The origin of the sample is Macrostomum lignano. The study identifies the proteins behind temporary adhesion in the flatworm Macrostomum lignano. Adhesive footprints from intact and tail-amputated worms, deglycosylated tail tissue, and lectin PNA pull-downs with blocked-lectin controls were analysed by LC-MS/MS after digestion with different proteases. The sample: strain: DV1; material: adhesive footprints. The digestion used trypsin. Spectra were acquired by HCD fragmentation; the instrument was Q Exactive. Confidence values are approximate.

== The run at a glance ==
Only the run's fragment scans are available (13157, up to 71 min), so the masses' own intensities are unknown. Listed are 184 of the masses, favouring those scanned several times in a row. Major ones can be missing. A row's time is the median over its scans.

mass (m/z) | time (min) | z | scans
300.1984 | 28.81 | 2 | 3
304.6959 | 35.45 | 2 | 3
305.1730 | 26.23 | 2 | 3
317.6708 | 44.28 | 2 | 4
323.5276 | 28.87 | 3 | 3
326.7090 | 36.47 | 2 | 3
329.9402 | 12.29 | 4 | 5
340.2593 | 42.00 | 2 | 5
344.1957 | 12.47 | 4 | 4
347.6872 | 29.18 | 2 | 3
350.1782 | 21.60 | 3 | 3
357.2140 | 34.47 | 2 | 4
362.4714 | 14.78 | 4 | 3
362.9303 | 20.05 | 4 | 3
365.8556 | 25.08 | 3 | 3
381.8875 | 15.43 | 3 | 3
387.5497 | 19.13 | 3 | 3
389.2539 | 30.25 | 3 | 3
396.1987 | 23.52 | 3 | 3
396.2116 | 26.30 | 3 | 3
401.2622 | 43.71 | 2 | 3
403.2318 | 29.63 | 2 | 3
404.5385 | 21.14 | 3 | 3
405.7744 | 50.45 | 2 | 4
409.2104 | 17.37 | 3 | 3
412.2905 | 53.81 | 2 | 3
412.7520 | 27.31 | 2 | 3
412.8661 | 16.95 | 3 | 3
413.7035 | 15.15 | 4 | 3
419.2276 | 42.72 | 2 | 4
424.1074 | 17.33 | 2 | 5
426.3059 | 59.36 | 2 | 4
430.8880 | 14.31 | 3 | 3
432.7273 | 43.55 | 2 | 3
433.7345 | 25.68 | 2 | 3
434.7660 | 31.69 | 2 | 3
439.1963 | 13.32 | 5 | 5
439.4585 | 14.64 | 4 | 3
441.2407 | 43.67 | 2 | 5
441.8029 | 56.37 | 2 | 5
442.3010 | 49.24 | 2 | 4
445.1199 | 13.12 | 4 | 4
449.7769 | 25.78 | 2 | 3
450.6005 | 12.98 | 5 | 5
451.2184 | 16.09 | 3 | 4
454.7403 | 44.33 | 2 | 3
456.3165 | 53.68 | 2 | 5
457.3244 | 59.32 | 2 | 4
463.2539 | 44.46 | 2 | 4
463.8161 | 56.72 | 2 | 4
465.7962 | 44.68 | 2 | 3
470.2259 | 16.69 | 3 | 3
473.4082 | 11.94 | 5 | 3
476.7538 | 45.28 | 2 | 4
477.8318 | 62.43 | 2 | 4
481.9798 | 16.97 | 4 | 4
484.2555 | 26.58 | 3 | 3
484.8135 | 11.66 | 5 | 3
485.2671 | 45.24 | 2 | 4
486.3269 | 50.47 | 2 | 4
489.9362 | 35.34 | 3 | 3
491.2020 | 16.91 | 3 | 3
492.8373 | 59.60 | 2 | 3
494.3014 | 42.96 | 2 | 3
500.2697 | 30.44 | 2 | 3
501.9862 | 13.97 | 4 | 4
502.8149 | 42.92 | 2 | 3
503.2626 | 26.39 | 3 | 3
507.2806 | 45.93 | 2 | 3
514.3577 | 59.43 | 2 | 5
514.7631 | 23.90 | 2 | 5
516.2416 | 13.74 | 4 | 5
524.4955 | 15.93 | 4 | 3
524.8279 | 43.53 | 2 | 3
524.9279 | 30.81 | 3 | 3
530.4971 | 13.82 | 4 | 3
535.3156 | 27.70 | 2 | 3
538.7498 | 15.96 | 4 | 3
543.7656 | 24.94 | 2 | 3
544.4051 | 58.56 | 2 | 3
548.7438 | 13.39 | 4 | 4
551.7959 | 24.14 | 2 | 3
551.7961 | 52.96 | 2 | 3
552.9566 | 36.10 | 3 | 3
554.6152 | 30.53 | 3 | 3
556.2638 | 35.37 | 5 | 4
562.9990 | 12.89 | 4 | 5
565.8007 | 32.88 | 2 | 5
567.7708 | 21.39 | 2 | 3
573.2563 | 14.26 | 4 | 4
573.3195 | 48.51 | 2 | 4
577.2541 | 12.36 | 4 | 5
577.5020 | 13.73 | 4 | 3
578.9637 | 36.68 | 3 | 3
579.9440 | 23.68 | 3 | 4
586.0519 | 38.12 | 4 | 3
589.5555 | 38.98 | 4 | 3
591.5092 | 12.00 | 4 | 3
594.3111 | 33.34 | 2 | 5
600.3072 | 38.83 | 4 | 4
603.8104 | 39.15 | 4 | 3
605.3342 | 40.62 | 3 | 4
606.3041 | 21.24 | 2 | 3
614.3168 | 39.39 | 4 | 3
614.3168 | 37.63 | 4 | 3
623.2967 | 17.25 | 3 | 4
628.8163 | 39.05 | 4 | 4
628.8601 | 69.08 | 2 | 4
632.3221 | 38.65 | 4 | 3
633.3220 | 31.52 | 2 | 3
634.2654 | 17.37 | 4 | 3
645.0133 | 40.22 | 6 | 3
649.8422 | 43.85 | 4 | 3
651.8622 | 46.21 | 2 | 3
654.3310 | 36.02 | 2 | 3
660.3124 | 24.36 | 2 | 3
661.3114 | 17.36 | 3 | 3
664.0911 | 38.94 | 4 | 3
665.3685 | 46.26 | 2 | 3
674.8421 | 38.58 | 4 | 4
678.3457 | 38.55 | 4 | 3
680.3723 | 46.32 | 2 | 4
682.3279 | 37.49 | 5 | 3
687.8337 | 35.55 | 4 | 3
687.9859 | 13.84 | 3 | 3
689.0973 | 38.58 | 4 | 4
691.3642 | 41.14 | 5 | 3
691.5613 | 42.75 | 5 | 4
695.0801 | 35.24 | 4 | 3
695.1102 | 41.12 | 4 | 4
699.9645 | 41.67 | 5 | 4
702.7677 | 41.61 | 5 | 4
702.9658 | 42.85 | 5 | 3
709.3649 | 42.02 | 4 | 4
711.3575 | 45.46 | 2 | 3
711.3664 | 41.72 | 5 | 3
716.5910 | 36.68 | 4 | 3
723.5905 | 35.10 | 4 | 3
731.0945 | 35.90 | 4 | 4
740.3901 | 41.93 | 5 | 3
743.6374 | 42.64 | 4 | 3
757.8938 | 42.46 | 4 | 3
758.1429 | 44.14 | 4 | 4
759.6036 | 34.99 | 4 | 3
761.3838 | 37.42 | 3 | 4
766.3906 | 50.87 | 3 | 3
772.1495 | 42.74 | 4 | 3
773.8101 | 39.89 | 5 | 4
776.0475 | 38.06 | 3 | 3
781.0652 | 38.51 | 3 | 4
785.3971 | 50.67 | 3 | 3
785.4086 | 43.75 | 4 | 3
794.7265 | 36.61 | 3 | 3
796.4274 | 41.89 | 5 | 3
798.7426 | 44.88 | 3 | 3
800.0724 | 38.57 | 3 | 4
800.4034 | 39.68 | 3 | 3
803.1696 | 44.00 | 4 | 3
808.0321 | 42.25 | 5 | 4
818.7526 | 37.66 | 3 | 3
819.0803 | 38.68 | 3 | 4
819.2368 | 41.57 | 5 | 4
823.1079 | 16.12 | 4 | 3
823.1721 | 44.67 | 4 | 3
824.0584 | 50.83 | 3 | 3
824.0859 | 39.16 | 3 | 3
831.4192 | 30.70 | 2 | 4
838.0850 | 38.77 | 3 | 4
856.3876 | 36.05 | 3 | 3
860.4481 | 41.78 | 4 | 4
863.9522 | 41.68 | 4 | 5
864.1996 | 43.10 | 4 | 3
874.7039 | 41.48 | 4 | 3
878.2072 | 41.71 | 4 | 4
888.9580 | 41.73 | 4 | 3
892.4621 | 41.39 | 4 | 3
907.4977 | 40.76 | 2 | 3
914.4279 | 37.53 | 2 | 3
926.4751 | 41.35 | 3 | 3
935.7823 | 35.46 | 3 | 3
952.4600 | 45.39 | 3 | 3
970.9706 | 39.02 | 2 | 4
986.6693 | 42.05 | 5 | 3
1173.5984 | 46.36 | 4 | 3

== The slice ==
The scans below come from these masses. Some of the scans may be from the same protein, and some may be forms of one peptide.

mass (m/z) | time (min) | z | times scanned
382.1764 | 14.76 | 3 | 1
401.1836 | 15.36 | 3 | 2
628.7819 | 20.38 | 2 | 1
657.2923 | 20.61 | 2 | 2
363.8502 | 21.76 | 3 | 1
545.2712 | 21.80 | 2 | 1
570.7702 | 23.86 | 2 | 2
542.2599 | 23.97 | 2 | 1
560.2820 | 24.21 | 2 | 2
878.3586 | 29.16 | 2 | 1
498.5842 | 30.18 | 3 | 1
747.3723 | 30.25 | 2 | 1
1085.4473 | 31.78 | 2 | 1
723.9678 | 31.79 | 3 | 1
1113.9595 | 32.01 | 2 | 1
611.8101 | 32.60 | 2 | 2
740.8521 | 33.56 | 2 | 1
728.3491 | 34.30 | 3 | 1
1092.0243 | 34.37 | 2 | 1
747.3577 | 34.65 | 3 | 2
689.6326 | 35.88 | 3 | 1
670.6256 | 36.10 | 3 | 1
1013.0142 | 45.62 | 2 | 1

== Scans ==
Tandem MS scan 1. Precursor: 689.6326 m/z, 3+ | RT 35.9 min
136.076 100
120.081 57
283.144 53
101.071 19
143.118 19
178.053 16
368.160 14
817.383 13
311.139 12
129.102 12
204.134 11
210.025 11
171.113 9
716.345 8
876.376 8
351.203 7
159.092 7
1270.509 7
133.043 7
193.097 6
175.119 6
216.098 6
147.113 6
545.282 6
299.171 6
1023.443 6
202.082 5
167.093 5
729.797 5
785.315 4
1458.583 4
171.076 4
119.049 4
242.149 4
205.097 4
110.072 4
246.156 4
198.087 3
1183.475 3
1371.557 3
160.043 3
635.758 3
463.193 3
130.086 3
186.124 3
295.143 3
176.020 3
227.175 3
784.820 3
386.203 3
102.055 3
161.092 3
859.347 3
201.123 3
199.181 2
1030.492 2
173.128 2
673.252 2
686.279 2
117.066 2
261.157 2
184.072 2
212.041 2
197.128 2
Sequence: YFGLQSTSC(+57.02)FC(+57.02)GNH(+57.02)FGK - 0.90
What each peak is: 101.07 -> immonium Q | 110.07 -> immonium H | 120.08 -> immonium F | 129.10 -> y1-18 | 130.09 -> y1-17 | 133.04 -> immonium C(cam) | 136.08 -> immonium Y | 143.12 -> internal GL-28 | 147.11 -> y1 | 171.11 -> internal GL | 186.12 -> y2-18 | 198.09 -> internal QS-18 | 204.13 -> y2 | 205.10 -> internal FG | 216.10 -> internal QS | 242.15 -> internal LQ | 283.14 -> a2 | 299.17 -> internal GLQ | 311.14 -> b2 | 351.20 -> y3 | 368.16 -> b3 | 386.20 -> internal GLQS | 545.28 -> y4 | 635.76 -> y10^2 | 686.28 -> y11^2 | 716.35 -> y6 | 729.80 -> y12^2 | 784.82 -> y13-18^2 | 785.32 -> y13-17^2 | 859.35 -> y7-17 | 876.38 -> y7 | 1023.44 -> y8 | 1183.48 -> y9 | 1270.51 -> y10 | 1371.56 -> y11 | 1458.58 -> y12

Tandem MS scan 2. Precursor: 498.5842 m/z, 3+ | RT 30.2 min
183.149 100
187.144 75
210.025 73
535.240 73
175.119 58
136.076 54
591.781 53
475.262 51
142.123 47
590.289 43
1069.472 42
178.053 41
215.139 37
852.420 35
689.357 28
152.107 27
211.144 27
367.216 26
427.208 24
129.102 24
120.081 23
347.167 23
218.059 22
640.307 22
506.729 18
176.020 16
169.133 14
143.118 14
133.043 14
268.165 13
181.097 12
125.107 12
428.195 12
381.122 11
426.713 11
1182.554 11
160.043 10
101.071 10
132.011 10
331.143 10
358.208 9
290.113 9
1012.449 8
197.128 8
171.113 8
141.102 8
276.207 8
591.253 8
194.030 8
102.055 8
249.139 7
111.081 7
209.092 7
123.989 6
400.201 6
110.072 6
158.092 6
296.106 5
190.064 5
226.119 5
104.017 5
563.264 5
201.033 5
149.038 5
Sequence: LTPLGC(+57.02)YVDKGDR - 0.99
What each peak is: 133.04 -> immonium C(cam) | 136.08 -> immonium Y | 143.12 -> internal LG-28 | 158.09 -> y1-17 | 171.11 -> internal LG | 175.12 -> y1 | 183.15 -> internal PL-28 | 187.14 -> a2 | 190.06 -> internal GC(+57.02)-28 | 197.13 -> b2-18 | 211.14 -> internal PL | 215.14 -> b2 | 218.06 -> internal GC(+57.02) | 268.17 -> internal PLG | 331.14 -> internal LGC(+57.02) | 347.17 -> y3 | 381.12 -> internal GC(+57.02)Y | 426.71 -> y7^2 | 427.21 -> y11^3 | 428.20 -> internal PLGC(+57.02) | 475.26 -> y4 | 506.73 -> y8^2 | 535.24 -> y9^2 | 590.29 -> y5 | 591.78 -> y10^2 | 640.31 -> y11^2 | 689.36 -> y6 | 852.42 -> y7 | 1012.45 -> y8 | 1069.47 -> y9 | 1182.55 -> y10

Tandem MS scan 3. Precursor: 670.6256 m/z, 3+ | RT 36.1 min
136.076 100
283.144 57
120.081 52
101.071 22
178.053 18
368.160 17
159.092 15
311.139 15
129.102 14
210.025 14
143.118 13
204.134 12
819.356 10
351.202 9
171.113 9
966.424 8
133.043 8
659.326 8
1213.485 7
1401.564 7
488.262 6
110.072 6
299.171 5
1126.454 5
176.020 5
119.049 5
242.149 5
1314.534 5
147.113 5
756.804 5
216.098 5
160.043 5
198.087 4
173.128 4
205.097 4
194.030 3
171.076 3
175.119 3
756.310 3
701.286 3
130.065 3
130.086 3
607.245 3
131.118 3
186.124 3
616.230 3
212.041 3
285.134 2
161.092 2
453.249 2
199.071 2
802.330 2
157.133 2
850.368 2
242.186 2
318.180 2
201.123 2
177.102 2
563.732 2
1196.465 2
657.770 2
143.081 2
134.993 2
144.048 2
Compared with scan 1, the neutral mass is about 57.02 Da lighter. Recurring here: scan 1's b2, b3, y1, y2 and y3. Moved by the same mass: that scan's y4 to 488.26, y6 to 659.33, y7 to 819.36, y8 to 966.42, y9 to 1126.45.
Sequence: YFGLQSTSC(+57.02)FC(+57.02)GNHFGK - 0.99
What each peak is: 101.07 -> immonium Q | 110.07 -> immonium H | 120.08 -> immonium F | 129.10 -> y1-18 | 130.09 -> y1-17 | 133.04 -> immonium C(cam) | 136.08 -> immonium Y | 143.12 -> internal GL-28 | 147.11 -> y1 | 171.11 -> internal GL | 177.10 -> internal FG-28 | 186.12 -> y2-18 | 198.09 -> internal QS-18 | 204.13 -> y2 | 205.10 -> internal FG | 216.10 -> internal QS | 242.15 -> internal LQ | 283.14 -> a2 | 285.13 -> internal HF | 299.17 -> internal GLQ | 311.14 -> b2 | 318.18 -> internal FGL | 351.20 -> y3 | 368.16 -> b3 | 488.26 -> y4 | 563.73 -> y9^2 | 607.25 -> y10^2 | 657.77 -> y11^2 | 659.33 -> y6 | 701.29 -> y12^2 | 756.31 -> y13-18^2 | 756.80 -> y13-17^2 | 802.33 -> y7-17 | 819.36 -> y7 | 850.37 -> y15^2 | 966.42 -> y8 | 1126.45 -> y9 | 1196.47 -> y10-17 | 1213.49 -> y10 | 1314.53 -> y11 | 1401.56 -> y12

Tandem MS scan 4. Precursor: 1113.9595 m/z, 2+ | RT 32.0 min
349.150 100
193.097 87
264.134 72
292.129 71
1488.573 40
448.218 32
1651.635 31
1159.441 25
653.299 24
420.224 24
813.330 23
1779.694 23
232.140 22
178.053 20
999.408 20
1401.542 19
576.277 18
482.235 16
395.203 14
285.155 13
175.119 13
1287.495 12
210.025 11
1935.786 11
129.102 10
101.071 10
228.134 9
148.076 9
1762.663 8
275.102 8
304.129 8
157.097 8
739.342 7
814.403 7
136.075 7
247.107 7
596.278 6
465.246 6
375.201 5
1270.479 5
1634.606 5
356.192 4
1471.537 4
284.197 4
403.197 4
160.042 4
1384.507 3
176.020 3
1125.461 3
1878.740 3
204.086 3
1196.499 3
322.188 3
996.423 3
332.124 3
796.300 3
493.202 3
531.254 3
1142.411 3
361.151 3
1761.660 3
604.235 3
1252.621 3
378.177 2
Sequence: (+57.02)-YAGVQYSNQC(+57.02)WC(+57.02)GNSYGR - 0.70; alternatively other - 0.30
What each peak is: 101.07 -> immonium Q | 129.10 -> internal GV-28 | 136.08 -> immonium Y | 157.10 -> internal GV | 175.12 -> y1 | 193.10 -> a1 | 228.13 -> internal VQ | 232.14 -> y2 | 264.13 -> a2 | 285.16 -> internal GVQ | 292.13 -> b2 | 349.15 -> b3 | 356.19 -> internal AGVQ | 378.18 -> y3-17 | 395.20 -> y3 | 420.22 -> a4 | 448.22 -> b4 | 482.24 -> y4 | 493.20 -> internal QYSN | 576.28 -> b5 | 596.28 -> y5 | 653.30 -> y6 | 739.34 -> b6 | 796.30 -> y7-17 | 813.33 -> y7 | 999.41 -> y8 | 1142.41 -> y9-17 | 1159.44 -> y9 | 1270.48 -> y10-17 | 1287.50 -> y10 | 1384.51 -> y11-17 | 1401.54 -> y11 | 1471.54 -> y12-17 | 1488.57 -> y12 | 1634.61 -> y13-17 | 1651.64 -> y13 | 1762.66 -> y14-17 | 1779.69 -> y14 | 1935.79 -> y16

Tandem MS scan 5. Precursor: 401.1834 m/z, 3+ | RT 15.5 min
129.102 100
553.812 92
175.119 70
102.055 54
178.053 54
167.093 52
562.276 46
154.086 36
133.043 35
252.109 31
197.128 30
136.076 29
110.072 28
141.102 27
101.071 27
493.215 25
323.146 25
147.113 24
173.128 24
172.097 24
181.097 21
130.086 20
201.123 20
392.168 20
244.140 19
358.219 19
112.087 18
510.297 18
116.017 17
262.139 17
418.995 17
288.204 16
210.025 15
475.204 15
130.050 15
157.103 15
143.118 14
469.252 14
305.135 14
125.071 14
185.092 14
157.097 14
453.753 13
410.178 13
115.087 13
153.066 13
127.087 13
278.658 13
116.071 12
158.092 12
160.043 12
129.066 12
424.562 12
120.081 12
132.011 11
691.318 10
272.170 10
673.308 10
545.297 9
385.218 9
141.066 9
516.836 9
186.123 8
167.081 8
Sequence: (+57.02)-HGASTEC(+57.02)NLR - 0.45; alternatively H(+57.02)GASTEC(+57.02)NLR - 0.30; alternatively other - 0.25
The site of the modification is ambiguous.
What each peak is, taking the likeliest candidate: 102.06 -> immonium E | 110.07 -> immonium H | 112.09 -> immonium R-17 | 133.04 -> immonium C(cam) | 158.09 -> y1-17 | 167.09 -> a1 | 175.12 -> y1 | 252.11 -> b2 | 288.20 -> y2 | 305.14 -> b3-18 | 323.15 -> b3 | 385.22 -> y3-17 | 392.17 -> b4-18 | 410.18 -> b4 | 493.22 -> b5-18 | 562.28 -> y4 | 673.31 -> y5-18 | 691.32 -> y5

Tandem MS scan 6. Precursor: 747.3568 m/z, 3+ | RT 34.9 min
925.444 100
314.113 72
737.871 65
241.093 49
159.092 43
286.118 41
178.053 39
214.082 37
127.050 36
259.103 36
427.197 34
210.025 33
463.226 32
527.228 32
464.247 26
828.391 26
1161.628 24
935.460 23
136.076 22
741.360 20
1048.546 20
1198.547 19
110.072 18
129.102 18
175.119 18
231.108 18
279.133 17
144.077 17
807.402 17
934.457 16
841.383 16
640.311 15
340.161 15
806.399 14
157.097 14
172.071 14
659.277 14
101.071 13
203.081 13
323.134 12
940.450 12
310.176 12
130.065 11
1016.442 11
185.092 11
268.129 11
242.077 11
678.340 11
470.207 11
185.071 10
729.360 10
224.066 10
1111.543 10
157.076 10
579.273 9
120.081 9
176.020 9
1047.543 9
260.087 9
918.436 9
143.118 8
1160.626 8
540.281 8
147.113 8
Sequence: (+57.02)-NSVYATHADISVPSTLGC(+57.02)YK - 0.90
What each peak is: 110.07 -> immonium H | 129.10 -> y1-18 | 136.08 -> immonium Y | 144.08 -> a1 | 147.11 -> y1 | 172.07 -> b1 | 231.11 -> a2 | 241.09 -> b2-18 | 242.08 -> b2-17 | 259.10 -> b2 | 310.18 -> y2 | 340.16 -> b3-18 | 463.23 -> y8^2 | 470.21 -> y3 | 527.23 -> y4 | 640.31 -> y5 | 741.36 -> y6 | 828.39 -> y7 | 925.44 -> y8 | 1016.44 -> b9 | 1111.54 -> y10 | 1198.55 -> b11-18

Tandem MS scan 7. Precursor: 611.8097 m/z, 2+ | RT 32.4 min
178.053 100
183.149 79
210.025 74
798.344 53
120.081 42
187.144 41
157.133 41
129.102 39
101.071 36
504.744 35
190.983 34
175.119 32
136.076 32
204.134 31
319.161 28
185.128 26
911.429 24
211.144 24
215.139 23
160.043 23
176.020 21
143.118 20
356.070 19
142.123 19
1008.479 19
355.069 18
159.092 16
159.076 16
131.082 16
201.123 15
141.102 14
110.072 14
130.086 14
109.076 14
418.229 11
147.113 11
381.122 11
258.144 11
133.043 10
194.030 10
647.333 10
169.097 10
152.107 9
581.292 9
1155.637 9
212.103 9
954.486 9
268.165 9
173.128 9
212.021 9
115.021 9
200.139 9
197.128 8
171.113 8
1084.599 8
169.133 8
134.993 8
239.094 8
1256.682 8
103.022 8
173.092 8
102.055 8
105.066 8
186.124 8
Compared with scan 2, this peptide measures about 271.13 Da lighter. Recurring here: scan 2's b2. Shifted by that mass: scan 2's y5 to 319.16 (y2 here), y6 to 418.23 (y3 here), y7 to 581.29 (y4 here), y9 to 798.34 (y6 here), y10 to 911.43 (y7 here).
Sequence: LTPLGC(+57.02)YVD(+57.02)K - 0.75; alternatively other - 0.25
What each peak is: 129.10 -> y1-18 | 130.09 -> y1-17 | 133.04 -> immonium C(cam) | 136.08 -> immonium Y | 147.11 -> y1 | 187.14 -> a2 | 197.13 -> b2-18 | 215.14 -> b2 | 268.17 -> internal PLG | 319.16 -> y2 | 381.12 -> internal GC(+57.02)Y | 418.23 -> y3 | 504.74 -> y8^2 | 581.29 -> y4 | 798.34 -> y6 | 911.43 -> y7 | 1008.48 -> y8

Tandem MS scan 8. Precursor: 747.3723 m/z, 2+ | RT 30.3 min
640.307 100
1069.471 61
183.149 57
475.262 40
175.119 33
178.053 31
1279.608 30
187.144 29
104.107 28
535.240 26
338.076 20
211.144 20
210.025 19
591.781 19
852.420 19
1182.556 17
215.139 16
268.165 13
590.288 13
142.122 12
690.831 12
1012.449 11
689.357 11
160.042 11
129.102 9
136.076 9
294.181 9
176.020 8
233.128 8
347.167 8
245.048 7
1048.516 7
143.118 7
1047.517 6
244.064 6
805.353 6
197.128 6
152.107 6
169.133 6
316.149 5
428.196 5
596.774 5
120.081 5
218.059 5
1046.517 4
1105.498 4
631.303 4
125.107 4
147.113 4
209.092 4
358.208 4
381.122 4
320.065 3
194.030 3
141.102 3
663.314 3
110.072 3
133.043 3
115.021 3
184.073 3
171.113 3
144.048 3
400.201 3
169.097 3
The same neutral mass as scan 2, at another charge and at about the same time. Shared peaks include scan 2's y6, y7, y8, y9, y9^2, y10, y10^2 and y11^2.
Sequence: LTPLGC(+57.02)YVDKGDR - 0.99
What each peak is: 133.04 -> immonium C(cam) | 136.08 -> immonium Y | 143.12 -> internal LG-28 | 171.11 -> internal LG | 175.12 -> y1 | 183.15 -> internal PL-28 | 187.14 -> a2 | 197.13 -> b2-18 | 211.14 -> internal PL | 215.14 -> b2 | 218.06 -> internal GC(+57.02) | 268.17 -> internal PLG | 294.18 -> b3-18 | 347.17 -> y3 | 381.12 -> internal GC(+57.02)Y | 428.20 -> internal PLGC(+57.02) | 475.26 -> y4 | 535.24 -> y9^2 | 590.29 -> y5 | 591.78 -> y10^2 | 631.30 -> y11-18^2 | 640.31 -> y11^2 | 689.36 -> y6 | 690.83 -> y12^2 | 852.42 -> y7 | 1012.45 -> y8 | 1069.47 -> y9 | 1182.56 -> y10 | 1279.61 -> y11

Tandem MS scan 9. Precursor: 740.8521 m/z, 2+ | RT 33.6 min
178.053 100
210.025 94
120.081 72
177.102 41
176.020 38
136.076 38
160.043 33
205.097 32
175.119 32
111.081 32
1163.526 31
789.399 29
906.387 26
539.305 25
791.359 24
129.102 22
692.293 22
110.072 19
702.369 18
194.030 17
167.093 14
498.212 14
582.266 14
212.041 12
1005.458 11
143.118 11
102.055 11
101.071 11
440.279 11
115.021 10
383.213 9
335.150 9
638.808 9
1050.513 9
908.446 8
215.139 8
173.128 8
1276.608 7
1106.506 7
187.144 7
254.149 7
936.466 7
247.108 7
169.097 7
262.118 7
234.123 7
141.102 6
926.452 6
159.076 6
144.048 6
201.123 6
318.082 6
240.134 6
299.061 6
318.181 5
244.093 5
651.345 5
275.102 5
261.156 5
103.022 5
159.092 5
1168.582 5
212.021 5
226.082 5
Sequence: GFLGTVDVH(+57.02)YC(+57.02)R - 0.90
What each peak is: 110.07 -> immonium H | 120.08 -> immonium F | 136.08 -> immonium Y | 159.08 -> internal GT | 173.13 -> internal TV-28 | 175.12 -> y1 | 177.10 -> a2 | 201.12 -> internal TV | 205.10 -> b2 | 318.18 -> b3 | 335.15 -> y2 | 498.21 -> y3 | 582.27 -> y9^2 | 638.81 -> y10^2 | 692.29 -> y4 | 791.36 -> y5 | 906.39 -> y6 | 1005.46 -> y7 | 1106.51 -> y8 | 1163.53 -> y9 | 1276.61 -> y10

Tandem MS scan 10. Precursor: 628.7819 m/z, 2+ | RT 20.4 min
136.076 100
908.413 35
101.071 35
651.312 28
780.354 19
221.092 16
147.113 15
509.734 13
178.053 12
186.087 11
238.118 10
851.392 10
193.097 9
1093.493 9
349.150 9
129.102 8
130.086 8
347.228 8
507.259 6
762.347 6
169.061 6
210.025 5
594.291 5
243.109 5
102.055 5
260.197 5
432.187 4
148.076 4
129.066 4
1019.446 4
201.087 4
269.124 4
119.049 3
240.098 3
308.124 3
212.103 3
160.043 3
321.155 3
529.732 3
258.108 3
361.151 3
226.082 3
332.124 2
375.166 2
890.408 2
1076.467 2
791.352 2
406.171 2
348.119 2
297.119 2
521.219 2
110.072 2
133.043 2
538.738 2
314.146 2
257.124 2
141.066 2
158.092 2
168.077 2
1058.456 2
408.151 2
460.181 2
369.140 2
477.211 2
Sequence: YGQGAEGSC(+57.02)SIK - 0.99
What each peak is: 101.07 -> immonium Q | 102.06 -> immonium E | 129.07 -> internal GA | 129.10 -> y1-18 | 130.09 -> y1-17 | 133.04 -> immonium C(cam) | 136.08 -> immonium Y | 147.11 -> y1 | 158.09 -> internal GQ-28 | 186.09 -> internal GQ | 193.10 -> a2 | 201.09 -> internal AE | 221.09 -> b2 | 240.10 -> internal GAE-18 | 243.11 -> internal GQG | 257.12 -> internal QGA | 258.11 -> internal GAE | 260.20 -> y2 | 314.15 -> internal GQGA | 321.16 -> a3 | 332.12 -> b3-17 | 347.23 -> y3 | 349.15 -> b3 | 361.15 -> internal C(+57.02)SI | 406.17 -> b4 | 460.18 -> b5-17 | 477.21 -> b5 | 507.26 -> y4 | 509.73 -> y10-18^2 | 538.74 -> y11-17^2 | 594.29 -> y5 | 651.31 -> y6 | 762.35 -> y7-18 | 780.35 -> y7 | 851.39 -> y8 | 890.41 -> y9-18 | 908.41 -> y9 | 1019.45 -> y10-17 | 1076.47 -> y11-17 | 1093.49 -> y11

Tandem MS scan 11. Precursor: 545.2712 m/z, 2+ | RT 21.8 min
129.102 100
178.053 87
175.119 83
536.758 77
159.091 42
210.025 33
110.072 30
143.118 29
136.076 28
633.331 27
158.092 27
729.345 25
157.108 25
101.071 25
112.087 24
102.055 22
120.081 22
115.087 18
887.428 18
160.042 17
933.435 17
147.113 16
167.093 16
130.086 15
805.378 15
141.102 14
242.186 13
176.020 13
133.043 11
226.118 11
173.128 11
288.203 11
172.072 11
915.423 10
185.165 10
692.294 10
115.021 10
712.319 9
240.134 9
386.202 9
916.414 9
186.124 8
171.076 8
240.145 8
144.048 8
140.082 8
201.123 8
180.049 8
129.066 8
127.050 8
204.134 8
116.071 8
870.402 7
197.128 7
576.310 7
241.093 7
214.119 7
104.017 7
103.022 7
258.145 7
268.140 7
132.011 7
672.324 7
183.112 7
Sequence: RQIC(+57.02)GGGWR - 0.99
What each peak is: 101.07 -> immonium Q | 112.09 -> immonium R-17 | 133.04 -> immonium C(cam) | 157.11 -> y1-18 | 158.09 -> y1-17 | 159.09 -> immonium W | 172.07 -> internal GGG | 175.12 -> y1 | 268.14 -> b2-17 | 536.76 -> precursor-17^2 | 672.32 -> b6 | 692.29 -> y6 | 712.32 -> b7-17 | 729.35 -> b7 | 805.38 -> y7 | 887.43 -> a8 | 915.42 -> b8 | 916.41 -> y8-17 | 933.44 -> y8

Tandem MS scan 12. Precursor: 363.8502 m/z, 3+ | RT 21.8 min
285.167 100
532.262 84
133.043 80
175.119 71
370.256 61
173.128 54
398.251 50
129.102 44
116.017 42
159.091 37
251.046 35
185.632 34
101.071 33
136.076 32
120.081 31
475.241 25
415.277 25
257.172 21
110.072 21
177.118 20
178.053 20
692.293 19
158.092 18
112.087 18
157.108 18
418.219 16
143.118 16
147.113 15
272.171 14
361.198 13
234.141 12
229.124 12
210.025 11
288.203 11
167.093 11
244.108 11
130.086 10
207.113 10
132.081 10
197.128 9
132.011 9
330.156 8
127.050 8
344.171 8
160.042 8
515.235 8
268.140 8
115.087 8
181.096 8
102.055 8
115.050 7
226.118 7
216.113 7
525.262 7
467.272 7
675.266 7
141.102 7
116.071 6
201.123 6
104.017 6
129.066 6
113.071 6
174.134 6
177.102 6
Sequence: RQIC(+57.02)GGGWR - 0.99
What each peak is: 101.07 -> immonium Q | 112.09 -> immonium R-17 | 115.05 -> internal GG | 133.04 -> immonium C(cam) | 157.11 -> y1-18 | 158.09 -> y1-17 | 159.09 -> immonium W | 175.12 -> y1 | 216.11 -> internal GW-28 | 244.11 -> internal GW | 257.17 -> a2 | 268.14 -> b2-17 | 285.17 -> b2 | 344.17 -> y2-17 | 361.20 -> y2 | 370.26 -> a3 | 398.25 -> b3 | 418.22 -> y3 | 475.24 -> y4 | 515.24 -> y5-17 | 532.26 -> y5 | 675.27 -> y6-17 | 692.29 -> y6

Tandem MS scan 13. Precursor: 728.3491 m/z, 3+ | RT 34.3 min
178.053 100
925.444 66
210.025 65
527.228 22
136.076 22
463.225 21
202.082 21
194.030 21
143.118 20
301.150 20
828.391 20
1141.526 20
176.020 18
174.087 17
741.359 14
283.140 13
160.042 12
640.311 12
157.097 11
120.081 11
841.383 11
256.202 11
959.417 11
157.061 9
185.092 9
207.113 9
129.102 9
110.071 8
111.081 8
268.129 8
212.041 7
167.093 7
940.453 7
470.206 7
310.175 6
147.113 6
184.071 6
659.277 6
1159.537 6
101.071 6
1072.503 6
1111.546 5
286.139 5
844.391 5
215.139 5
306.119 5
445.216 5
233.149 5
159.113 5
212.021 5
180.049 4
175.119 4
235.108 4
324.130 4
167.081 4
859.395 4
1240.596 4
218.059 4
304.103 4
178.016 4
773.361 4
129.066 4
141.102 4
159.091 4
Compared with scan 6, this peptide measures about 57.02 Da lighter. The peaks in common include scan 6's y3, y4, y5, y6, y7, y8, y8^2 and y10. Shifted by that mass: that scan's b2 to 202.08, b9 to 959.42.
Sequence: NSVYATHADISVPSTLGC(+57.02)YK - 0.99
What each peak is: 110.07 -> immonium H | 129.10 -> y1-18 | 136.08 -> immonium Y | 147.11 -> y1 | 157.10 -> internal PS-28 | 167.08 -> internal PS-18 | 174.09 -> a2 | 184.07 -> b2-18 | 185.09 -> internal PS | 202.08 -> b2 | 207.11 -> internal YA-28 | 215.14 -> internal TL | 218.06 -> internal GC(+57.02) | 235.11 -> internal YA | 268.13 -> internal PST-18 | 283.14 -> b3-18 | 286.14 -> internal PST | 301.15 -> b3 | 310.18 -> y2 | 324.13 -> internal HAD | 463.23 -> y8^2 | 470.21 -> y3 | 527.23 -> y4 | 640.31 -> y5 | 741.36 -> y6 | 773.36 -> b7 | 828.39 -> y7 | 844.39 -> b8 | 925.44 -> y8 | 959.42 -> b9 | 1072.50 -> b10 | 1111.55 -> y10 | 1141.53 -> b11-18 | 1159.54 -> b11 | 1240.60 -> b12-18

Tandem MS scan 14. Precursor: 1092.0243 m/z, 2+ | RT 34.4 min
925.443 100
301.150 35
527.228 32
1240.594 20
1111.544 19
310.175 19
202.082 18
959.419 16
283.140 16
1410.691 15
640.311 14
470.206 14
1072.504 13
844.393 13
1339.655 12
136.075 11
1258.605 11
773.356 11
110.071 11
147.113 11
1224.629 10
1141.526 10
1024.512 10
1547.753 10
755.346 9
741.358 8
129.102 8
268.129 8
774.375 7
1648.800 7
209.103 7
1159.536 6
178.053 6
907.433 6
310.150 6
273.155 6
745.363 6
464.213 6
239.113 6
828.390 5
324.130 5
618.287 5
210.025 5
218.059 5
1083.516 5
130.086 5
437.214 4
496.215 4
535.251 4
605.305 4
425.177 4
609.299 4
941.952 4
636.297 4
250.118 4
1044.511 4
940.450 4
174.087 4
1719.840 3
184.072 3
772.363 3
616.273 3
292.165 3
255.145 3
The same neutral mass as scan 13, in a different charge state and at about the same time. The peaks in common include scan 13's y2, y3, y4, y5, y6, y7, y8 and y10.
Sequence: NSVYATHADISVPSTLGC(+57.02)YK - 0.99
What each peak is: 110.07 -> immonium H | 129.10 -> y1-18 | 130.09 -> y1-17 | 136.08 -> immonium Y | 147.11 -> y1 | 174.09 -> a2 | 184.07 -> b2-18 | 202.08 -> b2 | 209.10 -> internal HA | 218.06 -> internal GC(+57.02) | 239.11 -> internal TH | 273.16 -> a3 | 283.14 -> b3-18 | 292.17 -> y2-18 | 301.15 -> b3 | 310.15 -> internal ATH | 310.18 -> y2 | 324.13 -> internal HAD | 425.18 -> internal THAD | 437.21 -> internal HADI | 464.21 -> b4 | 470.21 -> y3 | 527.23 -> y4 | 535.25 -> b5 | 616.27 -> internal PSTLGC(+57.02) | 618.29 -> b6-18 | 636.30 -> b6 | 640.31 -> y5 | 741.36 -> y6 | 745.36 -> a7 | 755.35 -> b7-18 | 773.36 -> b7 | 774.38 -> y14^2 | 828.39 -> y7 | 844.39 -> b8 | 907.43 -> y8-18 | 925.44 -> y8 | 941.95 -> y17^2 | 959.42 -> b9 | 1024.51 -> y9 | 1044.51 -> a10 | 1072.50 -> b10 | 1083.52 -> precursor-17^2 | 1111.54 -> y10 | 1141.53 -> b11-18 | 1159.54 -> b11 | 1224.63 -> y11 | 1240.59 -> b12-18 | 1258.61 -> b12 | 1339.66 -> y12 | 1410.69 -> y13 | 1547.75 -> y14 | 1648.80 -> y15 | 1719.84 -> y16

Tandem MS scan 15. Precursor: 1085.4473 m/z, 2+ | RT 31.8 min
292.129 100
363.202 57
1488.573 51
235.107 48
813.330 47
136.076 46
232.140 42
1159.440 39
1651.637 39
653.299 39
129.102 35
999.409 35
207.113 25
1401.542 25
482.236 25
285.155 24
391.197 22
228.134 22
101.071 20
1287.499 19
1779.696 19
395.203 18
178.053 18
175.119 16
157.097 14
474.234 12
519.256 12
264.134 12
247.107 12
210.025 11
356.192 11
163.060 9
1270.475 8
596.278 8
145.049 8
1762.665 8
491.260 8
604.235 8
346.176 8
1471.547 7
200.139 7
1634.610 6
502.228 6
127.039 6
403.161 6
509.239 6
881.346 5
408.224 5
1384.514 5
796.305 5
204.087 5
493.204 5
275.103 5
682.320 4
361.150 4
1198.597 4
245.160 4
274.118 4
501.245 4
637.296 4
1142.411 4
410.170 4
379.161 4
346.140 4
Sequence: YAGVQYSNQC(+57.02)WC(+57.02)GNSYGR - 0.99
What each peak is: 101.07 -> immonium Q | 129.10 -> internal GV-28 | 136.08 -> immonium Y | 157.10 -> internal GV | 175.12 -> y1 | 200.14 -> internal VQ-28 | 207.11 -> a2 | 228.13 -> internal VQ | 232.14 -> y2 | 235.11 -> b2 | 264.13 -> a3 | 274.12 -> b3-18 | 285.16 -> internal GVQ | 292.13 -> b3 | 356.19 -> internal AGVQ | 361.15 -> internal QYS-18 | 363.20 -> a4 | 379.16 -> internal QYS | 391.20 -> b4 | 395.20 -> y3 | 482.24 -> y4 | 491.26 -> a5 | 493.20 -> internal QYSN | 501.25 -> b5-18 | 502.23 -> b5-17 | 519.26 -> b5 | 596.28 -> y5 | 653.30 -> y6 | 682.32 -> b6 | 796.31 -> y7-17 | 813.33 -> y7 | 881.35 -> y14-18^2 | 999.41 -> y8 | 1142.41 -> y9-17 | 1159.44 -> y9 | 1270.48 -> y10-17 | 1287.50 -> y10 | 1384.51 -> y11-17 | 1401.54 -> y11 | 1471.55 -> y12-17 | 1488.57 -> y12 | 1634.61 -> y13-17 | 1651.64 -> y13 | 1762.67 -> y14-17 | 1779.70 -> y14

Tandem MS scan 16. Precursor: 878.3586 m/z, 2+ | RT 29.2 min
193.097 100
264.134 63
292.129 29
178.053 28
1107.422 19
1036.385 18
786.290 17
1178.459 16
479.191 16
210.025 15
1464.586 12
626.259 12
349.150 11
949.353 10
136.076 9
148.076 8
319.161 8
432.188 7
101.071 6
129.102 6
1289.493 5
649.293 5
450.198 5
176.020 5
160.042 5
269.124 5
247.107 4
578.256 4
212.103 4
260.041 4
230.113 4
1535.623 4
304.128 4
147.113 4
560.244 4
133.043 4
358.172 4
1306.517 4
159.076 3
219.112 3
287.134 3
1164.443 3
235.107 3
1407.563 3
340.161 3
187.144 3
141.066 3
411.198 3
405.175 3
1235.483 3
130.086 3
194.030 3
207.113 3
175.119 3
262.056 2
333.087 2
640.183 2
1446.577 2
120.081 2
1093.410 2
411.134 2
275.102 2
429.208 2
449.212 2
Sequence: (+57.02)-YAGTQAASYC(+57.02)FC(+57.02)GDK - 0.80; alternatively other - 0.20
What each peak is: 101.07 -> immonium Q | 120.08 -> immonium F | 129.10 -> y1-18 | 130.09 -> y1-17 | 133.04 -> immonium C(cam) | 136.08 -> immonium Y | 141.07 -> internal GT-18 | 147.11 -> y1 | 159.08 -> internal GT | 193.10 -> a1 | 212.10 -> internal TQ-18 | 230.11 -> internal TQ | 264.13 -> a2 | 269.12 -> internal GTQ-18 | 287.13 -> internal GTQ | 292.13 -> b2 | 319.16 -> y3 | 333.09 -> internal C(+57.02)GD | 349.15 -> b3 | 358.17 -> internal AGTQ | 411.13 -> internal SYC(+57.02) | 432.19 -> b4-18 | 450.20 -> b4 | 479.19 -> y4 | 560.24 -> b5-18 | 578.26 -> b5 | 626.26 -> y5 | 649.29 -> b6 | 786.29 -> y6 | 949.35 -> y7 | 1036.39 -> y8 | 1107.42 -> y9 | 1178.46 -> y10 | 1289.49 -> y11-17 | 1306.52 -> y11 | 1407.56 -> y12 | 1446.58 -> y13-18 | 1464.59 -> y13 | 1535.62 -> y14

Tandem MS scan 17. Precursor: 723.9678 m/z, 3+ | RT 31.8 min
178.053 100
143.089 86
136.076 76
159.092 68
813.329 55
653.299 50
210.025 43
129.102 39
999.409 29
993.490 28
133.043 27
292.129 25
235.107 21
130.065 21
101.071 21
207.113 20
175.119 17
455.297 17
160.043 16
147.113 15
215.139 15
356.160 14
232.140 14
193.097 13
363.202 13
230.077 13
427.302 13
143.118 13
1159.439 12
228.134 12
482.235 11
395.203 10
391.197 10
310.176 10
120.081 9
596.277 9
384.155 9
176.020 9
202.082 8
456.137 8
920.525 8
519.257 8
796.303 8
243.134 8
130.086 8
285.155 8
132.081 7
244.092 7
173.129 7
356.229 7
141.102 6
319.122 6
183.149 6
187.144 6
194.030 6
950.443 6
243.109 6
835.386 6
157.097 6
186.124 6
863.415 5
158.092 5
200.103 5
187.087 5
Same neutral mass as scan 15, at another charge and at about the same time. Recurring here: that scan's y2, y3, y4, y5, y6, y7, y8 and y9.
Sequence: YAGVQYSNQC(+57.02)WC(+57.02)GNSYGR - 0.99
What each peak is: 101.07 -> immonium Q | 133.04 -> immonium C(cam) | 136.08 -> immonium Y | 158.09 -> y1-17 | 159.09 -> immonium W | 175.12 -> y1 | 207.11 -> a2 | 228.13 -> internal AGV | 232.14 -> y2 | 235.11 -> b2 | 285.16 -> internal GVQ | 292.13 -> b3 | 363.20 -> a4 | 391.20 -> b4 | 395.20 -> y3 | 482.24 -> y4 | 519.26 -> b5 | 596.28 -> y5 | 653.30 -> y6 | 796.30 -> y7-17 | 813.33 -> y7 | 999.41 -> y8 | 1159.44 -> y9

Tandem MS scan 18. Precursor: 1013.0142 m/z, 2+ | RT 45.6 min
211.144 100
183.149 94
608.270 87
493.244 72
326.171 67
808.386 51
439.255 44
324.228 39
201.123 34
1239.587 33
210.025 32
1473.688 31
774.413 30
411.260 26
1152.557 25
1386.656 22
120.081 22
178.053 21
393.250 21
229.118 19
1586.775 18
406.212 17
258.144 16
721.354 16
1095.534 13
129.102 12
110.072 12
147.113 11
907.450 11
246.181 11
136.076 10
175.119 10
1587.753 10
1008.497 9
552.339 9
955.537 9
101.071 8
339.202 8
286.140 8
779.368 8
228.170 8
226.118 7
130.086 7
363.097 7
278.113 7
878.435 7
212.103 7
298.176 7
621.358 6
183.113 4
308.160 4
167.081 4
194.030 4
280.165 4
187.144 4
Sequence: DLPILSFSGSTVSIN(+0.98)SC(+57.02)VK - 0.99
What each peak is: 120.08 -> immonium F | 129.10 -> y1-18 | 130.09 -> y1-17 | 147.11 -> y1 | 183.15 -> internal LP-28 | 201.12 -> a2 | 211.14 -> internal LP | 228.17 -> y2-18 | 229.12 -> b2 | 246.18 -> y2 | 298.18 -> a3 | 308.16 -> b3-18 | 324.23 -> internal LPI | 326.17 -> b3 | 363.10 -> internal N(+0.98)SC(+57.02) | 406.21 -> y3 | 411.26 -> a4 | 439.26 -> b4 | 493.24 -> y4 | 552.34 -> b5 | 608.27 -> y5 | 621.36 -> b6-18 | 721.35 -> y6 | 808.39 -> y7 | 907.45 -> y8 | 1008.50 -> y9 | 1095.53 -> y10 | 1152.56 -> y11 | 1239.59 -> y12 | 1386.66 -> y13 | 1473.69 -> y14 | 1586.78 -> y15

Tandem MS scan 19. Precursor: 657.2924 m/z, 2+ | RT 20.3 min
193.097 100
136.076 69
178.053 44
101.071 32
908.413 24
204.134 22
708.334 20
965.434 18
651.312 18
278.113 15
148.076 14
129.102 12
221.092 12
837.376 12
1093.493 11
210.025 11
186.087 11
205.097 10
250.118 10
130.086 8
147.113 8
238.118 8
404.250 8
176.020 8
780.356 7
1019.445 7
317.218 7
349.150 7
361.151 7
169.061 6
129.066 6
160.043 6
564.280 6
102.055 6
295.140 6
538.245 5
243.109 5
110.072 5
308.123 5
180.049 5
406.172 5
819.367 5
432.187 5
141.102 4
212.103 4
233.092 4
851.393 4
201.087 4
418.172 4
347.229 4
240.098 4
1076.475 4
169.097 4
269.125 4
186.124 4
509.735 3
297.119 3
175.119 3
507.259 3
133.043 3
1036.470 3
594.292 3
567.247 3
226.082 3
Sequence: (+57.02)-YGQGAEGSC(+57.02)SIK - 0.30; alternatively other - 0.70
What each peak is: 101.07 -> immonium Q | 102.06 -> immonium E | 129.07 -> internal GA | 129.10 -> y1-18 | 130.09 -> y1-17 | 133.04 -> immonium C(cam) | 136.08 -> immonium Y | 147.11 -> y1 | 186.09 -> internal GQ | 193.10 -> a1 | 201.09 -> internal AE | 221.09 -> b1 | 243.11 -> internal GQG | 250.12 -> a2 | 278.11 -> b2 | 347.23 -> y3 | 361.15 -> internal C(+57.02)SI | 406.17 -> b3 | 507.26 -> y4 | 509.74 -> y10-18^2 | 538.25 -> y11-18^2 | 594.29 -> y5 | 651.31 -> y6 | 780.36 -> y7 | 851.39 -> y8 | 908.41 -> y9 | 1019.45 -> y10-17 | 1036.47 -> y10 | 1076.48 -> y11-17 | 1093.49 -> y11

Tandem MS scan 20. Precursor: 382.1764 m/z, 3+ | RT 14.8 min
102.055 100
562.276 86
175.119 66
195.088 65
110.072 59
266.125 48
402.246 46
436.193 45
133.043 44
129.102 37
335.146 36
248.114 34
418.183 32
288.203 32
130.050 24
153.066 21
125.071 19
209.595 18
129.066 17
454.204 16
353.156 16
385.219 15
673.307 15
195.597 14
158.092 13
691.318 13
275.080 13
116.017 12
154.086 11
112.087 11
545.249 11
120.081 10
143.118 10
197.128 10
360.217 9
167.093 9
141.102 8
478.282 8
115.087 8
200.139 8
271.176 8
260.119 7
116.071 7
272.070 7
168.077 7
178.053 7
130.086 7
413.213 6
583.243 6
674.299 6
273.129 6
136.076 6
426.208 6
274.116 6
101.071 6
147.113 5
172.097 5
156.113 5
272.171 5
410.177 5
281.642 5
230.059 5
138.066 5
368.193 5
Sequence: HGASTEC(+57.02)NLR - 0.99
What each peak is: 101.07 -> internal GA-28 | 102.06 -> immonium E | 110.07 -> immonium H | 112.09 -> immonium R-17 | 129.07 -> internal GA | 133.04 -> immonium C(cam) | 158.09 -> y1-17 | 167.09 -> a2 | 168.08 -> b4-18^2 | 175.12 -> y1 | 195.09 -> b2 | 248.11 -> b3-18 | 266.13 -> b3 | 271.18 -> y2-17 | 273.13 -> y4-17^2 | 275.08 -> internal C(+57.02)N | 281.64 -> y4^2 | 288.20 -> y2 | 335.15 -> b4-18 | 353.16 -> b4 | 385.22 -> y3-17 | 402.25 -> y3 | 426.21 -> a5 | 436.19 -> b5-18 | 454.20 -> b5 | 545.25 -> y4-17 | 562.28 -> y4 | 583.24 -> b6 | 673.31 -> y5-18 | 691.32 -> y5

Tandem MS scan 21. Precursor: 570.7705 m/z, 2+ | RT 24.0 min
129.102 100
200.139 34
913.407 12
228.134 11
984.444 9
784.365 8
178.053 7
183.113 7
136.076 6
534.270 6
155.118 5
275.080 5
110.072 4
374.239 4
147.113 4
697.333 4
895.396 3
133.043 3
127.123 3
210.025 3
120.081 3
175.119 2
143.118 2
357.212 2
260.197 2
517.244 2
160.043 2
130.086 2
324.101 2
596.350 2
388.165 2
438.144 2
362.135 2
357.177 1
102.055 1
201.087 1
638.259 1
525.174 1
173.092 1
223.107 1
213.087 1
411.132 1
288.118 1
Sequence: (+57.02)-VAESYC(+57.02)NLK - 0.85; alternatively other - 0.15
What each peak is: 102.06 -> immonium E | 129.10 -> a1 | 130.09 -> y1-17 | 133.04 -> immonium C(cam) | 136.08 -> immonium Y | 147.11 -> y1 | 173.09 -> internal AE-28 | 200.14 -> a2 | 201.09 -> internal AE | 228.13 -> b2 | 260.20 -> y2 | 275.08 -> internal C(+57.02)N | 288.12 -> internal AES | 324.10 -> internal YC(+57.02) | 357.18 -> b3 | 357.21 -> y3-17 | 374.24 -> y3 | 388.17 -> internal C(+57.02)NL | 411.13 -> internal SYC(+57.02) | 438.14 -> internal YC(+57.02)N | 517.24 -> y4-17 | 525.17 -> internal SYC(+57.02)N | 534.27 -> y4 | 697.33 -> y5 | 784.37 -> y6 | 895.40 -> y7-18 | 913.41 -> y7 | 984.44 -> y8

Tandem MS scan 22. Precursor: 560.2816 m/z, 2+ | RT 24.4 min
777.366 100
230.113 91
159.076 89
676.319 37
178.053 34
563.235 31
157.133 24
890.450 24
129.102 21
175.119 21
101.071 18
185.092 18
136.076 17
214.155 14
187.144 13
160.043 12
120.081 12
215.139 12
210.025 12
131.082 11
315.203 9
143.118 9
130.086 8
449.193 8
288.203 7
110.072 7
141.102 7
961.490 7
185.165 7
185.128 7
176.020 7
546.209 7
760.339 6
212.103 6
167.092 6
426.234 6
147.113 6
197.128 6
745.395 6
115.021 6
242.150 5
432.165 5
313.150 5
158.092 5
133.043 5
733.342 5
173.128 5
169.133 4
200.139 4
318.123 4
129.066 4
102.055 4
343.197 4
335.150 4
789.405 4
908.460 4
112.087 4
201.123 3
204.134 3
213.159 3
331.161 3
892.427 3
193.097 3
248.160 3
Sequence: TGAITLNNC(+57.02)R - 0.99
What each peak is: 101.07 -> internal GA-28 | 112.09 -> immonium R-17 | 129.07 -> internal GA | 131.08 -> a2 | 133.04 -> immonium C(cam) | 157.13 -> internal AI-28 | 158.09 -> y1-17 | 159.08 -> b2 | 175.12 -> y1 | 185.13 -> internal AI | 187.14 -> internal IT-28 | 197.13 -> internal IT-18 | 212.10 -> b3-18 | 215.14 -> internal IT | 230.11 -> b3 | 242.15 -> internal GAI | 315.20 -> a4 | 318.12 -> y2-17 | 335.15 -> y2 | 343.20 -> b4 | 426.23 -> b5-18 | 432.17 -> y3-17 | 449.19 -> y3 | 546.21 -> y4-17 | 563.24 -> y4 | 676.32 -> y5 | 760.34 -> y6-17 | 777.37 -> y6 | 890.45 -> y7 | 961.49 -> y8

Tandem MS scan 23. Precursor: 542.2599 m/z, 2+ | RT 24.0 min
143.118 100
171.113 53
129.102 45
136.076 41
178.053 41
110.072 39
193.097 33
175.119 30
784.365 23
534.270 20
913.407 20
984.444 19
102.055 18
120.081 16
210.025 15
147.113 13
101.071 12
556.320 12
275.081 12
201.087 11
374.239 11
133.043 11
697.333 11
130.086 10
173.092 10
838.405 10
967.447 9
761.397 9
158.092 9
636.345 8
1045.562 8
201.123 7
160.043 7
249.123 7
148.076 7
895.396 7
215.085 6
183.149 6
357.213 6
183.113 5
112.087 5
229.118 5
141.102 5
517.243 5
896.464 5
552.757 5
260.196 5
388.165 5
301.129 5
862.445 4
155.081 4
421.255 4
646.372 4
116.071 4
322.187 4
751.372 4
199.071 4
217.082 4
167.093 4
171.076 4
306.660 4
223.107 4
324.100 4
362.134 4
Against scan 21, this peptide measures about 57.02 Da lighter. Shared peaks include scan 21's y1, y2, y3, y4, y5, y6, y7 and y8. Shifted by that mass: that scan's b2 to 171.11.
Sequence: VAESYC(+57.02)NLK - 0.99
What each peak is: 102.06 -> immonium E | 129.10 -> y1-18 | 130.09 -> y1-17 | 133.04 -> immonium C(cam) | 136.08 -> immonium Y | 143.12 -> a2 | 147.11 -> y1 | 171.11 -> b2 | 173.09 -> internal AE-28 | 199.07 -> internal ES-18 | 201.09 -> internal AE | 217.08 -> internal ES | 260.20 -> y2 | 275.08 -> internal C(+57.02)N | 324.10 -> internal YC(+57.02) | 357.21 -> y3-17 | 374.24 -> y3 | 388.17 -> internal C(+57.02)NL | 517.24 -> y4-17 | 534.27 -> y4 | 697.33 -> y5 | 784.37 -> y6 | 895.40 -> y7-18 | 913.41 -> y7 | 984.44 -> y8
Probable second peptide in the scan: KVEYHESDSQVFR, charge 3, m/z 541.93; its peaks: 175.12 -> y1 | 322.19 -> y2 | 421.26 -> y3 | 636.35 -> y5 | 751.37 -> y6 | 838.41 -> y7 | 967.45 -> y8

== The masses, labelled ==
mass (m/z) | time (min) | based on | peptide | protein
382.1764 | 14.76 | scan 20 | HGASTEC(+57.02)NLR | WSC domain-containing protein (A0A267G580)
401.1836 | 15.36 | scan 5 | (+57.02)-HGASTEC(+57.02)NLR (only a guess) | WSC domain-containing protein (A0A267G580), if the peptide is right
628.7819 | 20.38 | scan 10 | YGQGAEGSC(+57.02)SIK | WSC domain-containing protein (A0A267G580)
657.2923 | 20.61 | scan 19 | (+57.02)-YGQGAEGSC(+57.02)SIK (only a guess) | WSC domain-containing protein (A0A267G580), if the peptide is right
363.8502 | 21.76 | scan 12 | RQIC(+57.02)GGGWR | WSC domain-containing protein (A0A267G580)
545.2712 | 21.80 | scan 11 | RQIC(+57.02)GGGWR | WSC domain-containing protein (A0A267G580)
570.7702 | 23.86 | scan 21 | (+57.02)-VAESYC(+57.02)NLK | WSC domain-containing protein (A0A267G580)
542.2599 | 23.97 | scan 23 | VAESYC(+57.02)NLK | WSC domain-containing protein (A0A267G580)
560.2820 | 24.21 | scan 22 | TGAITLNNC(+57.02)R | WSC domain-containing protein (A0A267G580)
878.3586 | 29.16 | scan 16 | (+57.02)-YAGTQAASYC(+57.02)FC(+57.02)GDK (uncertain) | WSC domain-containing protein (A0A267G580), if the peptide is right
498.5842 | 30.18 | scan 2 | LTPLGC(+57.02)YVDKGDR | WSC domain-containing protein (A0A267G580)
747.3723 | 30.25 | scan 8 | LTPLGC(+57.02)YVDKGDR | WSC domain-containing protein (A0A267G580)
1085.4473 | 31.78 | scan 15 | YAGVQYSNQC(+57.02)WC(+57.02)GNSYGR | WSC domain-containing protein (A0A267G580)
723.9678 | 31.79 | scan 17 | YAGVQYSNQC(+57.02)WC(+57.02)GNSYGR | WSC domain-containing protein (A0A267G580)
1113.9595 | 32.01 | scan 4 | (+57.02)-YAGVQYSNQC(+57.02)WC(+57.02)GNSYGR (uncertain) | WSC domain-containing protein (A0A267G580), if the peptide is right
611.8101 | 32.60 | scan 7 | LTPLGC(+57.02)YVD(+57.02)K (uncertain) | WSC domain-containing protein (A0A267G580), if the peptide is right
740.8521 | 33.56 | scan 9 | GFLGTVDVH(+57.02)YC(+57.02)R | WSC domain-containing protein (A0A267G580)
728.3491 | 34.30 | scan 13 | NSVYATHADISVPSTLGC(+57.02)YK | WSC domain-containing protein (A0A267G580)
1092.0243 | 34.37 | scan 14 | NSVYATHADISVPSTLGC(+57.02)YK | WSC domain-containing protein (A0A267G580)
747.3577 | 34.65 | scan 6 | (+57.02)-NSVYATHADISVPSTLGC(+57.02)YK | WSC domain-containing protein (A0A267G580)
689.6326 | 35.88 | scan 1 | YFGLQSTSC(+57.02)FC(+57.02)GNH(+57.02)FGK | WSC domain-containing protein (A0A267G580)
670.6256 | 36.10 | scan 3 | YFGLQSTSC(+57.02)FC(+57.02)GNHFGK | WSC domain-containing protein (A0A267G580)
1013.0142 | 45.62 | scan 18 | DLPILSFSGSTVSIN(+0.98)SC(+57.02)VK | WSC domain-containing protein (A0A267G580)

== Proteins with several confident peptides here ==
- Scans 1, 2, 3, 6, 8, 9, 10, 11, 12, 13, 14, 15, 17, 18, 20, 21, 22 and 23: 11 peptides of WSC domain-containing protein (BOX15_Mlig032065g1, A0A267G580). These scans cover residues 465-476, 486-514, 543-574, 618-646, 678-695, 699-707, 754-763 and 971-980 of its 1483 residues. Scans 4, 5, 7, 16 and 19 may belong here too.